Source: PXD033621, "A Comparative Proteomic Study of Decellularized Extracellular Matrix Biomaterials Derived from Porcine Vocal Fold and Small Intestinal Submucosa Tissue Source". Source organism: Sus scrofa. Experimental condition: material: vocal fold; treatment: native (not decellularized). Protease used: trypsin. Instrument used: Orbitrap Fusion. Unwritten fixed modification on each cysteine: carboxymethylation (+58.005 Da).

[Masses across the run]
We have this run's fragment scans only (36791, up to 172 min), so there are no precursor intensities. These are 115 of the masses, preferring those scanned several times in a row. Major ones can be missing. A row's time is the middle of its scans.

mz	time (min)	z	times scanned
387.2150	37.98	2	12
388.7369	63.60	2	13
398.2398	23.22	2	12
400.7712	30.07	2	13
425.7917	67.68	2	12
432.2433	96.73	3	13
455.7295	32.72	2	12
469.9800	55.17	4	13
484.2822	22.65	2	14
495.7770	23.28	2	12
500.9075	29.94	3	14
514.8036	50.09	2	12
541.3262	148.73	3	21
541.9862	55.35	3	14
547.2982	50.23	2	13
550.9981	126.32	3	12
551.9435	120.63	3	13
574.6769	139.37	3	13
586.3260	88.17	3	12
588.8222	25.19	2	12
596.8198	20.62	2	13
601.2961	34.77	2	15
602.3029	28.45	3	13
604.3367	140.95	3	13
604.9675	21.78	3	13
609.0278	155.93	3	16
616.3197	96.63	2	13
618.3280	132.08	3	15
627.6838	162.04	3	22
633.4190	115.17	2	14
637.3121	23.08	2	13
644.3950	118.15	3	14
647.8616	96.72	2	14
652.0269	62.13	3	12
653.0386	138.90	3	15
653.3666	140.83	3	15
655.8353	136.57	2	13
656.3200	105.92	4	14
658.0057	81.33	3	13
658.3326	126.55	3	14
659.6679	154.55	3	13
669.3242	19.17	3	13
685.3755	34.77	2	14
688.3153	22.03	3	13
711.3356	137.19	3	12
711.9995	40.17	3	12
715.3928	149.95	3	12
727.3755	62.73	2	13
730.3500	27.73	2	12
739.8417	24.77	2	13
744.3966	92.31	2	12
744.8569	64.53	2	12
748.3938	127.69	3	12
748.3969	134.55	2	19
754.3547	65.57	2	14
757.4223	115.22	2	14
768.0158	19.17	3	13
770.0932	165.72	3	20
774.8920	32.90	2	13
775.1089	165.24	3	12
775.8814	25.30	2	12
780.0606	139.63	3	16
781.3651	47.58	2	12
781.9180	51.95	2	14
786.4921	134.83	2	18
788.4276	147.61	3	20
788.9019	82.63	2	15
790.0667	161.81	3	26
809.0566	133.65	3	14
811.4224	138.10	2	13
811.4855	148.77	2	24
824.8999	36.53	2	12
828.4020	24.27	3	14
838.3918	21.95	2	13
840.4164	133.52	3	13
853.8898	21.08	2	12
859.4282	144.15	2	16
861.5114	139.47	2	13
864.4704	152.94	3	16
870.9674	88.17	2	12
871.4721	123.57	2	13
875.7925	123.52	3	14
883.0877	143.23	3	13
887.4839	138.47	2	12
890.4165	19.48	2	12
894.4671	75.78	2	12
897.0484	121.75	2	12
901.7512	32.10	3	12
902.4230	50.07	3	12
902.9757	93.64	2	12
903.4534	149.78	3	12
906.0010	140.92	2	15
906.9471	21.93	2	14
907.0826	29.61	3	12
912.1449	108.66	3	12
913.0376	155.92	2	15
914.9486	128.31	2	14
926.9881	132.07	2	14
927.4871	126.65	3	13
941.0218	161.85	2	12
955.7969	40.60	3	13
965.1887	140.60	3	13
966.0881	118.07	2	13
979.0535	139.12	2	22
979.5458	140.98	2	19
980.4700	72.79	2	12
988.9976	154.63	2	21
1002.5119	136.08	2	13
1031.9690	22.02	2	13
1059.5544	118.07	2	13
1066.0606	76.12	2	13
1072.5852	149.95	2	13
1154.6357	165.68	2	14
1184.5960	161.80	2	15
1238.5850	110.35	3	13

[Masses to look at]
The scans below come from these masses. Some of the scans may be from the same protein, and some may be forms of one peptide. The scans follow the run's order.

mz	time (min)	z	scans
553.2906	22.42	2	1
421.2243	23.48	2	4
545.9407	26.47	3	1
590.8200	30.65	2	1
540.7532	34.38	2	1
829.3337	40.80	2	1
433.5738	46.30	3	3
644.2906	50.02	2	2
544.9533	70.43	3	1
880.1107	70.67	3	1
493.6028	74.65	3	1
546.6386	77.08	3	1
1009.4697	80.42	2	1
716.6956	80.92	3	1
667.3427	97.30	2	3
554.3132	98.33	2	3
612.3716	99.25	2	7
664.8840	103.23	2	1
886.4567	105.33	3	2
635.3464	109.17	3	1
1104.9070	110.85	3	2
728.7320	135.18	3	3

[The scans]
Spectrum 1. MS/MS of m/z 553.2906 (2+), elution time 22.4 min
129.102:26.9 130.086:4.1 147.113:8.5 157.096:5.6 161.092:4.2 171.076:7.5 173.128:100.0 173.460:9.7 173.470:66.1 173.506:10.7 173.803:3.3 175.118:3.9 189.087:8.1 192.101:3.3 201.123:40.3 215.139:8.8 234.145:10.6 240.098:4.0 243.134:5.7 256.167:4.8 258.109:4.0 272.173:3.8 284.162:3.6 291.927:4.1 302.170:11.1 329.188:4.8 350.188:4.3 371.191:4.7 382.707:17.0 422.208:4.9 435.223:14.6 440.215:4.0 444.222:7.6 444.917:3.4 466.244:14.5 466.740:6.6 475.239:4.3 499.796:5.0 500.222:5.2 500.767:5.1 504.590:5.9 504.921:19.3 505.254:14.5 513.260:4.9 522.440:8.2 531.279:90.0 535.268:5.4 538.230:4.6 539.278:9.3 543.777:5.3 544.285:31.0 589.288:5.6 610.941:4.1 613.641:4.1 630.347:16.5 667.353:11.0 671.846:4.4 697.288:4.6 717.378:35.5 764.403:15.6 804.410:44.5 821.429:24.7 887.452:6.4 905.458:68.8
Proposed peptide: SLTSSVPAESK (prob. 99%)
Peak labels:
a2	173.128
y5	531.279
y9	905.458
y8	804.410
b2	201.123
y7	717.378
precursor-H2O++	544.285
y1-H2O	129.102
y6	630.347
b3	302.170
y2	234.145
LT internal	215.139
y1	147.113
TS internal	189.087
TS-H2O internal	171.076
y9-H2O	887.452
y10-H2O++	500.767
b4-H2O	371.191
y7-H2O++	350.188
TS-CO internal	161.092
y1-NH3	130.086
b3-H2O	284.162

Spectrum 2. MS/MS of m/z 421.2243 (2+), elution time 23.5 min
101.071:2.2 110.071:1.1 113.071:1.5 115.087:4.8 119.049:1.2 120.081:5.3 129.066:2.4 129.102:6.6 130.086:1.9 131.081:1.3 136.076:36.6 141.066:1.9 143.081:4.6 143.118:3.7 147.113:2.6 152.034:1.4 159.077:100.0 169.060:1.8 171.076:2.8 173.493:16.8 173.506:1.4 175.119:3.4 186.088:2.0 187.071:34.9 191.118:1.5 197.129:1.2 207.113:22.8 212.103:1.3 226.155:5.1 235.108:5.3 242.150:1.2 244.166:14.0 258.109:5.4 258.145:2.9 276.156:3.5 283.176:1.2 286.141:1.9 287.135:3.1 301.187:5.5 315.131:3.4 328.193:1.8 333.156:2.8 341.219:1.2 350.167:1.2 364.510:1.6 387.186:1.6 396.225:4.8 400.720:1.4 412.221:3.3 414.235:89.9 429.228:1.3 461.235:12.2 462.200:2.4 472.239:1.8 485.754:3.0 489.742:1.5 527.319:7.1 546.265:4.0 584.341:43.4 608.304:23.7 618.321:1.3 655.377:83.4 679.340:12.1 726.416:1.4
Proposed peptide: GEP(+15.99)GALGPK (prob. 45%)
Peak labels:
a2	159.077
y7	655.377
b2	187.071
y2	244.166
y1-H2O	129.102
y3	301.187
y2-H2O	226.155
precursor-H2O++	412.221
y1	147.113
y1-NH3	130.086
b2-H2O	169.060
y7++	328.193
y3-H2O	283.176
GAL internal	242.150

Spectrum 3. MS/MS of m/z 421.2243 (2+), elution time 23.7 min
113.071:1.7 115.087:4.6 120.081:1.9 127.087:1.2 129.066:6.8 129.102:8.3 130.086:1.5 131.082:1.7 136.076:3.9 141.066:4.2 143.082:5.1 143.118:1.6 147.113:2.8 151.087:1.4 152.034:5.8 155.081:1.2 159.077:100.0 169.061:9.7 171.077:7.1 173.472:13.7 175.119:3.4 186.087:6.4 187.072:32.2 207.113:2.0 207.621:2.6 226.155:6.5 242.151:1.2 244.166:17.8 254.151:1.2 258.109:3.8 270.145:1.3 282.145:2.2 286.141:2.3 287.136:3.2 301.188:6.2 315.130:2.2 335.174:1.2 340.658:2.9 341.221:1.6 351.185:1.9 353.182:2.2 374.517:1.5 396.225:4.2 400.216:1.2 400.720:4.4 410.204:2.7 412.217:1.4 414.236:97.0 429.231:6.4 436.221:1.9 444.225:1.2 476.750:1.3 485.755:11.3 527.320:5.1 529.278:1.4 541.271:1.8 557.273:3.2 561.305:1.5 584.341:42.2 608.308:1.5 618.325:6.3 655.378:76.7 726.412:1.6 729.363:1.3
Proposed peptide: GEP(+15.99)GALGPK (prob. 40%)
Peak labels:
a2	159.077
y7	655.378
b2	187.072
y2	244.166
b2-H2O	169.061
y1-H2O	129.102
P(+15.99)G internal	171.077
GA internal	129.066
y2-H2O	226.155
y3	301.188
P(+15.99)G-CO internal	143.082
y1	147.113
y1-NH3	130.086
precursor-H2O++	412.217
GP-CO internal	127.087
GAL internal	242.151
GP internal	155.081

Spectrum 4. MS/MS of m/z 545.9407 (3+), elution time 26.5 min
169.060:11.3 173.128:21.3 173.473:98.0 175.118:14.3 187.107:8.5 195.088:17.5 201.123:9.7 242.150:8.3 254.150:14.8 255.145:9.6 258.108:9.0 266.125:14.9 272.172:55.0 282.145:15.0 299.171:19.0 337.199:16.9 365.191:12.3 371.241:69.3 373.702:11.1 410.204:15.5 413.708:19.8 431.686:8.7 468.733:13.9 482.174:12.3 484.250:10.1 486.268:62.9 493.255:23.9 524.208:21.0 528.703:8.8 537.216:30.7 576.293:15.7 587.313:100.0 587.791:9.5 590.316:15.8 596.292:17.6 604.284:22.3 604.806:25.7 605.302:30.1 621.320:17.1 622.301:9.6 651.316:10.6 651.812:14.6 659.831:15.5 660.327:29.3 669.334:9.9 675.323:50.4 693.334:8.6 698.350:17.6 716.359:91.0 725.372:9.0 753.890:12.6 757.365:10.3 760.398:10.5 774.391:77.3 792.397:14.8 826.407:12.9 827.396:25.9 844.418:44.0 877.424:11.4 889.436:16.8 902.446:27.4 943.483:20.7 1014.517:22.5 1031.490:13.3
Proposed peptide: EGLQGHAVQETDVPR (prob. 99%)
Peak labels:
y5	587.313
y6	716.359
b8-H2O	774.391
y3	371.241
y4	486.268
y2	272.172
b7-H2O	675.323
y7	844.418
y11++ 13C	605.302
y12-NH3++	660.327
b9-H2O	902.446
y7-NH3	827.396
y11++	604.806
y9	1014.517
b6-H2O	604.284
y8	943.483
y7-H2O++	413.708
GLQ internal	299.171
y6-H2O	698.350
y11-NH3++	596.292
GH internal	195.088
y10++	576.293
b4-H2O	410.204
y12-H2O++	659.831
b3-H2O	282.145
GHA internal	266.125
b8	792.397
y1	175.118
b10-H2O	1031.490
y7-H2O	826.407
y14++	753.890
GHAV internal	365.191
b2-H2O	169.060
b6	622.301
y2-NH3	255.145
y13++	725.372
QE internal	258.108
b7	693.334
LQ internal	242.150

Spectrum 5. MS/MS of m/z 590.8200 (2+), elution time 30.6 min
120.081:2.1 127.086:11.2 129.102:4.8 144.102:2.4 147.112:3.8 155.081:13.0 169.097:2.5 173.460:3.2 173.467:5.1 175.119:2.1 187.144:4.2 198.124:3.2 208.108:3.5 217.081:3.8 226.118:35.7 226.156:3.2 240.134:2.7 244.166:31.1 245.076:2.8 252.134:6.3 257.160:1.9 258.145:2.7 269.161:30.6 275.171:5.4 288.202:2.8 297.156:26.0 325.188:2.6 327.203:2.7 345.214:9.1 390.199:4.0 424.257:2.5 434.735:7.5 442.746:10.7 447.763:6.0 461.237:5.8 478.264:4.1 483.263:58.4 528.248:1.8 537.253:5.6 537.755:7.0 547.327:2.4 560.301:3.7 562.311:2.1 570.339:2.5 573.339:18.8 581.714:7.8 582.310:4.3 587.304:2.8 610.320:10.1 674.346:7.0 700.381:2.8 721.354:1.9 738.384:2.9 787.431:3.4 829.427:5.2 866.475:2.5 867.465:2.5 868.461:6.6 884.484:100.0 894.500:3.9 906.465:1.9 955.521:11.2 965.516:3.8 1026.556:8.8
Proposed peptide: GPAAPLNVADQK (prob. 99%)
Peak labels:
y8	884.484
b3	226.118
a4	269.161
b4	297.156
b2	155.081
y9	955.521
a2	127.086
y8++	442.746
PLNVAD internal	610.320
y10	1026.556
y6	674.346
y4	461.237
y2	275.171
y1-H2O	129.102
precursor-NH3++	582.310
y9++	478.264
y3	390.199
y1	147.112
y5	560.301
b3-H2O	208.108
y7	787.431
a3	198.124
PAA internal	240.134
LNV internal	327.203
y2-NH3	258.145
PLN internal	325.188
y8-NH3	867.465
y8-H2O	866.475
PA internal	169.097
PLNV internal	424.257
y11++	562.311
y2-H2O	257.160
b10	906.465

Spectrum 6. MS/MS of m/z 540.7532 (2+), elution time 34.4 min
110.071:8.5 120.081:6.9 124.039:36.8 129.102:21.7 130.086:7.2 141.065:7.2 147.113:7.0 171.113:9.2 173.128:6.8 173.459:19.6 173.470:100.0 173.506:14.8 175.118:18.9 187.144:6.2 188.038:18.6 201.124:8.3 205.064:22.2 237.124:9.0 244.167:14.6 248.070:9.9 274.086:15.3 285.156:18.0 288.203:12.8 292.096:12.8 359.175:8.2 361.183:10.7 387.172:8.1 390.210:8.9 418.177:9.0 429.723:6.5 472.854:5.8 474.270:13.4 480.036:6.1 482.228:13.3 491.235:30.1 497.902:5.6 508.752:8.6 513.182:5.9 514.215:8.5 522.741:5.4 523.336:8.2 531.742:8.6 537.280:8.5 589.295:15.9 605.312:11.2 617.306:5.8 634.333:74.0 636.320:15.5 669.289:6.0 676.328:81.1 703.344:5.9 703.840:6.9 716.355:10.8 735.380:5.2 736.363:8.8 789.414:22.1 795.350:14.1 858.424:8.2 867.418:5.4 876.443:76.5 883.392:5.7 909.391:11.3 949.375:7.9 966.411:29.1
Proposed peptide: GM(+15.99)SISDLADR (prob. 99%)
Peak labels:
y6	676.328
y8	876.443
b2	205.064
y7	789.414
y1	175.118
y5	589.295
b3-H2O	274.086
y4	474.270
b3	292.096
y3	361.183
precursor-CH4SO++	508.752
y8-H2O	858.424
b4-H2O	387.172
b2-CH4SO	141.065
y8-H2O++	429.723

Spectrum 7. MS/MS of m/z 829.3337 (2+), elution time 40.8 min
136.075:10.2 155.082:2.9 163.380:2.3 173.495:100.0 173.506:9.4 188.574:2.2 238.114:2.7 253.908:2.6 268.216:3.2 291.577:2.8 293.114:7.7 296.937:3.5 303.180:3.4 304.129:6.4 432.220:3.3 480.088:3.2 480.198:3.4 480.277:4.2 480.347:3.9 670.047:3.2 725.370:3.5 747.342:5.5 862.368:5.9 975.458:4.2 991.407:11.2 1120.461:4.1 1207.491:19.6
Proposed peptide: GTYESEEDWEEQR (prob. 99%)
Peak labels:
y9	1207.491
y7	991.407
Y immonium	136.075
b3-H2O	304.129
y6	862.368
y5	747.342
y8	1120.461
y2	303.180
y3	432.220

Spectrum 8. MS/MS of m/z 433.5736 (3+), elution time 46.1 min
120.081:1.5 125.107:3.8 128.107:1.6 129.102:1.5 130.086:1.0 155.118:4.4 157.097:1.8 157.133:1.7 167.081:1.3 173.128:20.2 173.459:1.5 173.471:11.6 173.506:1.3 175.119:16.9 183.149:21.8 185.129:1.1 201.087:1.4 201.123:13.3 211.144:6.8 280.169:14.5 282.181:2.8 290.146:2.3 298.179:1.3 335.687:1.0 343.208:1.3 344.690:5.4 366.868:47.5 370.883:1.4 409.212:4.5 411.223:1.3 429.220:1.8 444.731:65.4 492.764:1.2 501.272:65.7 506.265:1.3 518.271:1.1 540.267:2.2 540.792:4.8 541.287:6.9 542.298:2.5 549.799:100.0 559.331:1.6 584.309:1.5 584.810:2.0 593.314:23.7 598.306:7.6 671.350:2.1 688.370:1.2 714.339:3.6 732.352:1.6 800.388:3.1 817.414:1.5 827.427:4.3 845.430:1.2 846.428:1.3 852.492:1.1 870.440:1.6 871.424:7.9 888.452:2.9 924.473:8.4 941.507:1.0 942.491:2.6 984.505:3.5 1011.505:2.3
Proposed peptide: LSPLAEELRDR (prob. 99%)
Peak labels:
y9++	549.799
y8++	501.272
y7++	444.731
y9+++	366.868
y10++	593.314
PL-CO internal	183.149
a2	173.128
y1	175.119
y4++	280.169
b2	201.123
y7-NH3	871.424
y9-NH3++	541.287
PL internal	211.144
y5++	344.690
y9-H2O++	540.792
y6++	409.212
y8-NH3	984.505
y6-NH3	800.388
y7	888.452
PLA internal	282.181
y2	290.146
PLAEE internal	540.267
y5-NH3	671.350
y10-H2O++ 13C	584.810
y3-NH3	429.220
LA-CO internal	157.133
y4	559.331
y7-H2O	870.440
y10-H2O++	584.309
y6	817.414
AE internal	201.087
PLAE internal	411.223
b3	298.179
y5	688.370
y8-NH3++	492.764
LA internal	185.129
y5-H2O++	335.687

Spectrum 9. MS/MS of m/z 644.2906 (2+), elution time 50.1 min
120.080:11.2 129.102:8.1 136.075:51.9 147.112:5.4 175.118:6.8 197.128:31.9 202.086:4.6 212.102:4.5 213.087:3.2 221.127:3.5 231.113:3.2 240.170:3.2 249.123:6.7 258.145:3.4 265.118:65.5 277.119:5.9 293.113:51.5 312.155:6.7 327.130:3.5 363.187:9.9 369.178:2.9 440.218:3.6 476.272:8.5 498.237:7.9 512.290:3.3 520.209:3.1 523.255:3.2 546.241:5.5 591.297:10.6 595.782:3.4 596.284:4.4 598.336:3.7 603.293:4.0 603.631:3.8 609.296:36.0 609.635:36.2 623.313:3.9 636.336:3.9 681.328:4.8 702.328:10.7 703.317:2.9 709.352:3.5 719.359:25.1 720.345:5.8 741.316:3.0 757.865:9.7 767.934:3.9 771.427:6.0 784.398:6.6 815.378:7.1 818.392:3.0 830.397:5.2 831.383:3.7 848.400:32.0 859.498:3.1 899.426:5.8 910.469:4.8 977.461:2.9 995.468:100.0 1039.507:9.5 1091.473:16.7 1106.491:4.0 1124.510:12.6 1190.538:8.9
Proposed peptide: YEFEQDLSEK (prob. 99%)
Peak labels:
y8	995.468
a2	265.118
Y immonium	136.075
b2	293.113
y7	848.400
y6	719.359
y9	1124.510
F immonium	120.080
y6-NH3	702.328
y5	591.297
y3	363.187
y4	476.272
y1-H2O	129.102
y8++	498.237
EF-CO internal	249.123
EF internal	277.119
y1	147.112
y7-H2O	830.397
y9-H2O	1106.491
y2-H2O	258.145
y8-H2O	977.461

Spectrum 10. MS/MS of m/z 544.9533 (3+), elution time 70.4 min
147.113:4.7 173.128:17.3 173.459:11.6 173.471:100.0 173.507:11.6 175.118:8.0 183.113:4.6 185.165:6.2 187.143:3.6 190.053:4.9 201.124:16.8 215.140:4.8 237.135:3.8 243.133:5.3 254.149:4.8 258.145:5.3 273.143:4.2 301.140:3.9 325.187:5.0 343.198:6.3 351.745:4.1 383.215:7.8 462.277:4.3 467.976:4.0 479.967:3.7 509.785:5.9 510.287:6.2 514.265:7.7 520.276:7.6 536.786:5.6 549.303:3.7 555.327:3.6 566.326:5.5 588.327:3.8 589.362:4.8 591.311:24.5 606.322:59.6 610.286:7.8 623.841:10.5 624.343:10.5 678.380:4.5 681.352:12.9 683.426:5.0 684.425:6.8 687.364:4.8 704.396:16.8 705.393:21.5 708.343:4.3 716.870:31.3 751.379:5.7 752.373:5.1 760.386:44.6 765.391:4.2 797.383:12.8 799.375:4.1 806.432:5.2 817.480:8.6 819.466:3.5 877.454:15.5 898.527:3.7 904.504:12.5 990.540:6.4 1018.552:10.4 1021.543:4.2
Proposed peptide: LSADDLNSLIAHAHR (prob. 99%)
Peak labels:
y14++	760.386
y13++	716.870
y5	591.311
a2	173.128
b2	201.124
y6	704.396
y12++	681.352
y8	904.504
y11++	623.841
y11++ 13C	624.343
y9	1018.552
y7	817.480
y1	175.118
y3	383.215
y4	520.276
y9++ 13C	510.287
y9++	509.785
y14-H2O++	751.379
y10++	566.326
y6-NH3	687.364
b3-H2O	254.149
b2-H2O	183.113

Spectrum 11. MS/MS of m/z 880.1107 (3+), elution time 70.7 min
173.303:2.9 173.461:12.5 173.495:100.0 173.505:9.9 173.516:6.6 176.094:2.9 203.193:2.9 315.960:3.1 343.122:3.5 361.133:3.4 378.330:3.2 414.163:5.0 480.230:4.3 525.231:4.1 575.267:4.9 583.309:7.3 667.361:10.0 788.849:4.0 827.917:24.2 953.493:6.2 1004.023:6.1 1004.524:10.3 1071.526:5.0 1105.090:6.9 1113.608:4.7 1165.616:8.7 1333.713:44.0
Proposed peptide: GDTSASITGDTLSVPAPVVQHEESIK (prob. 60%)
Peak labels:
y12	1333.713
y19++ 13C	1004.524
y12++	667.361
y10	1165.616
y10++	583.309
y18++	953.493
y19++	1004.023
b5-H2O	414.163
b4-H2O	343.122
b4	361.133

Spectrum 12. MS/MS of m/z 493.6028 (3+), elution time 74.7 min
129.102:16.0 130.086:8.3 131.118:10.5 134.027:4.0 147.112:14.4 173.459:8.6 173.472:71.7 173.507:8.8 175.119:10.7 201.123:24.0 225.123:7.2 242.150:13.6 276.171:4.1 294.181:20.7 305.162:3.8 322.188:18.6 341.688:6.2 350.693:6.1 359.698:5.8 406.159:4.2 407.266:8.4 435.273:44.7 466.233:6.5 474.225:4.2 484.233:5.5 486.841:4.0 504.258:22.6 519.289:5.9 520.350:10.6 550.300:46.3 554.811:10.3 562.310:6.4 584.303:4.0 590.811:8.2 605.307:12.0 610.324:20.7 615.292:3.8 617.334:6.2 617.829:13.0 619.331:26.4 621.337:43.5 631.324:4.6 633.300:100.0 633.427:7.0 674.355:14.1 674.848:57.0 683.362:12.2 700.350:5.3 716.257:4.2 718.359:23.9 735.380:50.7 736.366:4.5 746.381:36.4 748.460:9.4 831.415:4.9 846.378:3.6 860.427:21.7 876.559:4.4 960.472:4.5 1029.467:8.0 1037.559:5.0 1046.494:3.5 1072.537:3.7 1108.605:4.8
Proposed peptide: LQEACKDILLFK (prob. 99%)
Peak labels:
y11-NH3++	674.848
y10++	619.331
y2	294.181
y10-H2O++	610.324
y1-H2O	129.102
y1	147.112
y11-H2O++	674.355
b2	242.150
y11++	683.362
y4	520.350
y9++	554.811
y6	748.460
y3	407.266
y1-NH3	130.086
b2-NH3	225.123
y5	633.427
y8++	519.289
y8	1037.559
y9	1108.605
y7	876.559
y2-H2O	276.171
b10-H2O++	584.303
b9	1072.537
b7	846.378
Further peaks fit a co-eluting peptide: ARFEELNADLFR, charge 3, m/z 494.26; its peaks: y1 175.119, y2 322.188, y3 435.273, b4 504.258, y4 550.300, y5 621.337, b5 633.300, y6 735.380, b6 746.381, b7 860.427, b9 1046.494

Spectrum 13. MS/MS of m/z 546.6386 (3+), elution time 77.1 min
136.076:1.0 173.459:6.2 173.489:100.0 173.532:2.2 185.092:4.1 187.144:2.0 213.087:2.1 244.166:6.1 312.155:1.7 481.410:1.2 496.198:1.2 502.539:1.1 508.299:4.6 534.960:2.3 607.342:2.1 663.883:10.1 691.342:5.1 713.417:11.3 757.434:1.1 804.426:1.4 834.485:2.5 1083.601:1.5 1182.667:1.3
Proposed peptide: DPVLRPGVLGNFEPK (prob. 90%)
Peak labels:
y13++	713.417
y12++	663.883
y2	244.166
y6	691.342
y14+++	508.299
a2	185.092
b8	834.485
b2	213.087
y11++	607.342
b3	312.155
y7	804.426

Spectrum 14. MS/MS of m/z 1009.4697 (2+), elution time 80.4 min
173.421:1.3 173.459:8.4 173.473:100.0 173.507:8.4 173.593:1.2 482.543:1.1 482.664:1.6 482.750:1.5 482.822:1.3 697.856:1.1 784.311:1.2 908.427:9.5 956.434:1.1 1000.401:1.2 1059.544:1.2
Proposed peptide: unassigned

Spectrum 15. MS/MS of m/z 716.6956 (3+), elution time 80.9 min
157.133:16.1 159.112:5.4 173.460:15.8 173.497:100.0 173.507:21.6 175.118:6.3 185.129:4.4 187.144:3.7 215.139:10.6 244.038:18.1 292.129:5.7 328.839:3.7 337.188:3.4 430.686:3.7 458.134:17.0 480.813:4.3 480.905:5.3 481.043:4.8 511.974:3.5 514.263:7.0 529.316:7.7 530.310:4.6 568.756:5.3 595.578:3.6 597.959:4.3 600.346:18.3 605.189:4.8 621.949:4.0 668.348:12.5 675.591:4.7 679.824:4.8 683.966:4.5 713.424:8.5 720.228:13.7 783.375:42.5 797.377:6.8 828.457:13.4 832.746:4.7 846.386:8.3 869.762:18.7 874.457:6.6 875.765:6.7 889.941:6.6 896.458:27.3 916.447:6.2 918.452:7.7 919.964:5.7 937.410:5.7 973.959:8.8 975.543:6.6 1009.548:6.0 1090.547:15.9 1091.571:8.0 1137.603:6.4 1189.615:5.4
Proposed peptide: ALQGYSVEYQLLN(+0.98)GGELHR (prob. 99%)
Peak labels:
y7	783.375
y8	896.458
a2	157.133
y6	668.348
y17-NH3++	973.959
y16++	918.452
y15++	889.941
y10	1137.603
y1	175.118
y9	1009.548
b2	185.129

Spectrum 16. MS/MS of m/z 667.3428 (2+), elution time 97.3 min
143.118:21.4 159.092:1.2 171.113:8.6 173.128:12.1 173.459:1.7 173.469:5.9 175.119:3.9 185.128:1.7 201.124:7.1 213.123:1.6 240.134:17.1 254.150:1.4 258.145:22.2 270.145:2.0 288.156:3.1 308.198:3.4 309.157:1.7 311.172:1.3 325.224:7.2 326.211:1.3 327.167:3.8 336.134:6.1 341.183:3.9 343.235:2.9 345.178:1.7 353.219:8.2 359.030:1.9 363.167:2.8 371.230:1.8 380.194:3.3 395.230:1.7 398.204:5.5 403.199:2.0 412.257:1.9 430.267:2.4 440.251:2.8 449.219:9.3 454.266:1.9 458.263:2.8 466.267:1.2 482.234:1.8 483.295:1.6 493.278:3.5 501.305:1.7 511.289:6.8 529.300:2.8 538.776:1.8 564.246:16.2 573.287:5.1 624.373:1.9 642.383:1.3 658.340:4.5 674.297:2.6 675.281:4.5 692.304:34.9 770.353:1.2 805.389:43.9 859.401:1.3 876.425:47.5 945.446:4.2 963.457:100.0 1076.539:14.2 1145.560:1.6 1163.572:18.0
Proposed peptide: GLSLSALQDLCR (prob. 99%)
Peak labels:
y8	963.457
y7	876.425
y6	805.389
y5	692.304
b3	258.145
a2	143.118
y10	1163.572
b3-H2O	240.134
y4	564.246
y9	1076.539
LS-CO internal	173.128
y3	449.219
b2	171.113
b4-H2O	353.219
LS internal	201.124
b6-H2O	511.289
y2	336.134
y10-H2O++	573.287
y5-NH3	675.281
precursor-H2O++	658.340
y8-H2O	945.446
y1	175.119
SLS internal	288.156
a4	343.235
b5-H2O	440.251
b6	529.300
b5	458.263
y5-H2O	674.297
a5	430.267
y6++	403.199
SLS-H2O internal	270.145
b7-H2O	624.373
y9++	538.776
b4	371.230
y8++	482.234
AL internal	185.128
a6	501.305
y10-H2O	1145.560
b7	642.383
y7-NH3	859.401

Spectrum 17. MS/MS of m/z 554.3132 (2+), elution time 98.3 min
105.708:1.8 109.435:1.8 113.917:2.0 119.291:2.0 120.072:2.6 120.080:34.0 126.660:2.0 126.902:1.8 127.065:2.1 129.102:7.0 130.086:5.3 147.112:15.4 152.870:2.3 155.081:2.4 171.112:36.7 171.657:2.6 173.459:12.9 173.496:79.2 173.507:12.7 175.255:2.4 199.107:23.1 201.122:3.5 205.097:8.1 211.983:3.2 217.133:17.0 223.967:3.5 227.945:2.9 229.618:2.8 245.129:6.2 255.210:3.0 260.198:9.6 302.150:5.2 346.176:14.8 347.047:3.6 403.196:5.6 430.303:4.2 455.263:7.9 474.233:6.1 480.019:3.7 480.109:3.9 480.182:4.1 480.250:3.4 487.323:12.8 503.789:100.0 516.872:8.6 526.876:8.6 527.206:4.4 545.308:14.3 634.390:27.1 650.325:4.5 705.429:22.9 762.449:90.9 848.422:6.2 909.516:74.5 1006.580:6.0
Proposed peptide: TPFGAFGGLLK (prob. 99%)
Peak labels:
y10++	503.789
y8	762.449
y9	909.516
a2	171.112
F immonium	120.080
y6	634.390
b2	199.107
y7	705.429
PF-CO internal	217.133
y1	147.112
b3	346.176
precursor-H2O++	545.308
y5	487.323
y2	260.198
FG internal	205.097
y9++	455.263
y1-H2O	129.102
PF internal	245.129
b9	848.422
b5	474.233
b4	403.196
y1-NH3	130.086
PFG internal	302.150
y4	430.303

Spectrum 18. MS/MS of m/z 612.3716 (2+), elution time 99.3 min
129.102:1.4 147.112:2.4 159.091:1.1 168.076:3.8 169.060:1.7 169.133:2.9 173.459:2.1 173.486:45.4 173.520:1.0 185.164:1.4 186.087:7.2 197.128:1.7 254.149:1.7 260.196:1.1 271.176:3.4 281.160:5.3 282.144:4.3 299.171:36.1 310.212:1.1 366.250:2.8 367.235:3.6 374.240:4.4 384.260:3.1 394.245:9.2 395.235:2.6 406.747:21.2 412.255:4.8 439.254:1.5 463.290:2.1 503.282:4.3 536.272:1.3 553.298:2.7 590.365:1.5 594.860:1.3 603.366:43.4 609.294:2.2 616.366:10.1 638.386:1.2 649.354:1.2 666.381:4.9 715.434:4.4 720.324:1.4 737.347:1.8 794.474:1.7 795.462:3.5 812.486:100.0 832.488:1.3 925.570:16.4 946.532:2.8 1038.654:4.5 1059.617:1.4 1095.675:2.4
Proposed peptide: QGLLPVLENLK (prob. 99%)
Peak labels:
y7	812.486
precursor-H2O++	603.366
b3	299.171
y7++	406.747
y8	925.570
y5	616.366
b4-H2O	394.245
b2	186.087
b3-H2O	281.160
PVLENL internal	666.381
b4	412.255
y9	1038.654
y3	374.240
y6	715.434
b3-NH3	282.144
y4	503.282
b2-H2O	168.076
y7-NH3	795.462
a3	271.176
a4	384.260
PV-CO internal	169.133
b9-H2O	946.532
PVLEN internal	553.298
y10	1095.675
y1	147.112
y8++	463.290
b2-NH3	169.060
y7-H2O	794.474
PV internal	197.128
PVLE internal	439.254
b6-H2O	590.365
b10-H2O	1059.617
y1-H2O	129.102
b8-H2O	832.488
y2	260.196
LPV internal	310.212

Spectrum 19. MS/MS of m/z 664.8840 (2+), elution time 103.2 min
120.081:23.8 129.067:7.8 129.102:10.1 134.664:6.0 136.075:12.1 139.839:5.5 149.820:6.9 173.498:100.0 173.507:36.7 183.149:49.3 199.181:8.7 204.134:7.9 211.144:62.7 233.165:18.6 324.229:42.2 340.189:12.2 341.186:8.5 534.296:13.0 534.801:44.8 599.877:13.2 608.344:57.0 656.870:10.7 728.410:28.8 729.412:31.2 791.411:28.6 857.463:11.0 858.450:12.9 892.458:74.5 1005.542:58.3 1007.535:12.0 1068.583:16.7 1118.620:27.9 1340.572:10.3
Proposed peptide: LPLLTCTLQLR (prob. 99%)
Peak labels:
y7	892.458
b2	211.144
y8	1005.542
y10++	608.344
a2	183.149
b3	324.229
y6	791.411
y9	1118.620

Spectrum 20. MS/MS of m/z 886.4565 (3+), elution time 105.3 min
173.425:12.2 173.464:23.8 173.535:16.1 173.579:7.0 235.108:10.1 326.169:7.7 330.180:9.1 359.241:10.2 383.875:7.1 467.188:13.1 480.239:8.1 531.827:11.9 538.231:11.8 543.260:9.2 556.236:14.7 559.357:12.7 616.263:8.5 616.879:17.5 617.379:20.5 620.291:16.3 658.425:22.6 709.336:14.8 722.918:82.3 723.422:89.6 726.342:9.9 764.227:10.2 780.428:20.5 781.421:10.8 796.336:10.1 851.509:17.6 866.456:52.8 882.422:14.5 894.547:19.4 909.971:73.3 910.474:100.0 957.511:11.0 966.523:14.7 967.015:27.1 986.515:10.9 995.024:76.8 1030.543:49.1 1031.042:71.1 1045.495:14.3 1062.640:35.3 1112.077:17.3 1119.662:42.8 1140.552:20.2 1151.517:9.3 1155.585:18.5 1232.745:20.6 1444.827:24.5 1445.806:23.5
Proposed peptide: ISFSYAGLSGDDPDLGPAHVVTVIAR (prob. 99%)
Peak labels:
y18++ 13C	910.474
y14++ 13C	723.422
y14++	722.918
y20++	995.024
y18++	909.971
y21++ 13C	1031.042
y17++	866.456
y21++	1030.543
y11	1119.662
y10	1062.640
y14	1444.827
y6	658.425
y12	1232.745
y15++	780.428
y12++ 13C	617.379
y8	894.547
y23++	1155.585
y12++	616.879
y22++	1112.077
y19++	966.523
y5	559.357
y10++	531.827
y19-H2O++	957.511
y20-NH3++	986.515
y3	359.241
SF internal	235.108
b7	726.342
b3-H2O	330.180
PDL internal	326.169

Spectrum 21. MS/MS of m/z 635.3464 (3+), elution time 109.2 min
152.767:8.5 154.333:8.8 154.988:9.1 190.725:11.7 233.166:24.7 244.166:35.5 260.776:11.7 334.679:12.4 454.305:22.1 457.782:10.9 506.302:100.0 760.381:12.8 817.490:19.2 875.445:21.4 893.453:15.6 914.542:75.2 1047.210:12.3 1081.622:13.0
Proposed peptide: LFEM(+15.99)VLGSPPYTVPLPK (prob. 90%)
Peak labels:
y9++	506.302
y8	914.542
y2	244.166
a2	233.166
y4	454.305
b8-H2O	875.445
y7	817.490
b8	893.453

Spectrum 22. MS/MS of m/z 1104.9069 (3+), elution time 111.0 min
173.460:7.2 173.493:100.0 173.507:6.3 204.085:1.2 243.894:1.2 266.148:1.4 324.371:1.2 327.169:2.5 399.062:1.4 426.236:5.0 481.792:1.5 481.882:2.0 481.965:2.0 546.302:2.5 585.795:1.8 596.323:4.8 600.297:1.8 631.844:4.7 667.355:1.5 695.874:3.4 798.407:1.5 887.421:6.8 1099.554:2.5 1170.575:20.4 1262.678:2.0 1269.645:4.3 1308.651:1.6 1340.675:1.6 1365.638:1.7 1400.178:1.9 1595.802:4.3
Proposed peptide: LAAGGETPPAAALAAAGVDLPGTAVPSVPEDAAAASR (prob. 60%)
Peak labels:
y12	1170.575
y9	887.421
PGTAV internal	426.236
y17	1595.802
y13	1269.645
PGTA internal	327.169
y6	546.302
b15	1262.678
y12++	585.795
b7	600.297
y14	1340.675
y17++	798.407
PPA internal	266.148

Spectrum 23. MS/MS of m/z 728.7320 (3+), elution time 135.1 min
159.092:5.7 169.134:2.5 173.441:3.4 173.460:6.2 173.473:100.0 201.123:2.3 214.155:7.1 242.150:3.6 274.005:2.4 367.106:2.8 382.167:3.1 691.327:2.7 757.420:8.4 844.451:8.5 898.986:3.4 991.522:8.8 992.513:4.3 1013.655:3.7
Proposed peptide: QIPVVGSVLNWFSPVQASQK (prob. 60%)
Peak labels:
y9	991.522
y8	844.451
y7	757.420
a2	214.155
W immonium	159.092
b2	242.150

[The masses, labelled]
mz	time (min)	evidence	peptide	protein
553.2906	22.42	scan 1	SLTSSVPAESK	CAST
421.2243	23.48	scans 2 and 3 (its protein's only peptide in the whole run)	GEP(+15.99)GALGPK (only a guess)	C1q domain-containing protein (A0A4X1VWM2), if the peptide is right (rests on one peptide)
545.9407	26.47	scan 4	EGLQGHAVQETDVPR	SERPINA1
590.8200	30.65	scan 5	GPAAPLNVADQK	SLC12A2
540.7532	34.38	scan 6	GM(+15.99)SISDLADR	MICOS complex subunit MIC60 (A0A8D0PL91)
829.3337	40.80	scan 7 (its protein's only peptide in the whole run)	GTYESEEDWEEQR	AQP5 (rests on one peptide)
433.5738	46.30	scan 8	LSPLAEELRDR	APOA1
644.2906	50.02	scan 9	YEFEQDLSEK	MICOS complex subunit MIC60 (A0A8D0PL91)
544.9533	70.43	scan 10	LSADDLNSLIAHAHR	MICOS complex subunit MIC60 (A0A8D0PL91)
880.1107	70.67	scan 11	GDTSASITGDTLSVPAPVVQHEESIK (uncertain)	MICOS complex subunit MIC60 (A0A8D0PL91), if the peptide is right
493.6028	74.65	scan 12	LQEACKDILLFK	PRKAR2A
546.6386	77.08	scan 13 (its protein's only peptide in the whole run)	DPVLRPGVLGNFEPK	Polypeptide N-acetylgalactosaminyltransferase (A0A4X1V328) (rests on one peptide)
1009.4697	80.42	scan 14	unknown	-
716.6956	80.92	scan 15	ALQGYSVEYQLLN(+0.98)GGELHR	ITGB4
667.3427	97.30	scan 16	GLSLSALQDLCR	TNNI1
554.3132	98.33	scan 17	TPFGAFGGLLK	ACAA2
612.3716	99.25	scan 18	QGLLPVLENLK	APOA1
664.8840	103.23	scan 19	LPLLTCTLQLR	Pyridoxal-dependent decarboxylase domain-containing protein 1 (A0A8D1W975)
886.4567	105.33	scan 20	ISFSYAGLSGDDPDLGPAHVVTVIAR	TMEM43
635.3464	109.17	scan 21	LFEM(+15.99)VLGSPPYTVPLPK	MICOS complex subunit MIC60 (A0A8D0PL91)
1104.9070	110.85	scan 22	LAAGGETPPAAALAAAGVDLPGTAVPSVPEDAAAASR (uncertain)	SLC12A2, if the peptide is right
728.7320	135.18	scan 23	QIPVVGSVLNWFSPVQASQK (uncertain)	Pyridoxal-dependent decarboxylase domain-containing protein 1 (A0A8D1W975), if the peptide is right

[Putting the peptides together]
- Scans 6, 9, 10 and 21: 4 peptides of MICOS complex subunit MIC60 (A0A8D0PL91). These scans cover residues 54-70, 343-367 and 464-473 of its 715 residues. Scan 11 may belong here too.
- Scans 8 and 18: 2 peptides of Apolipoprotein A-I (APOA1, P18648). These scans cover residues 164-174 and 238-248 of its 265 residues.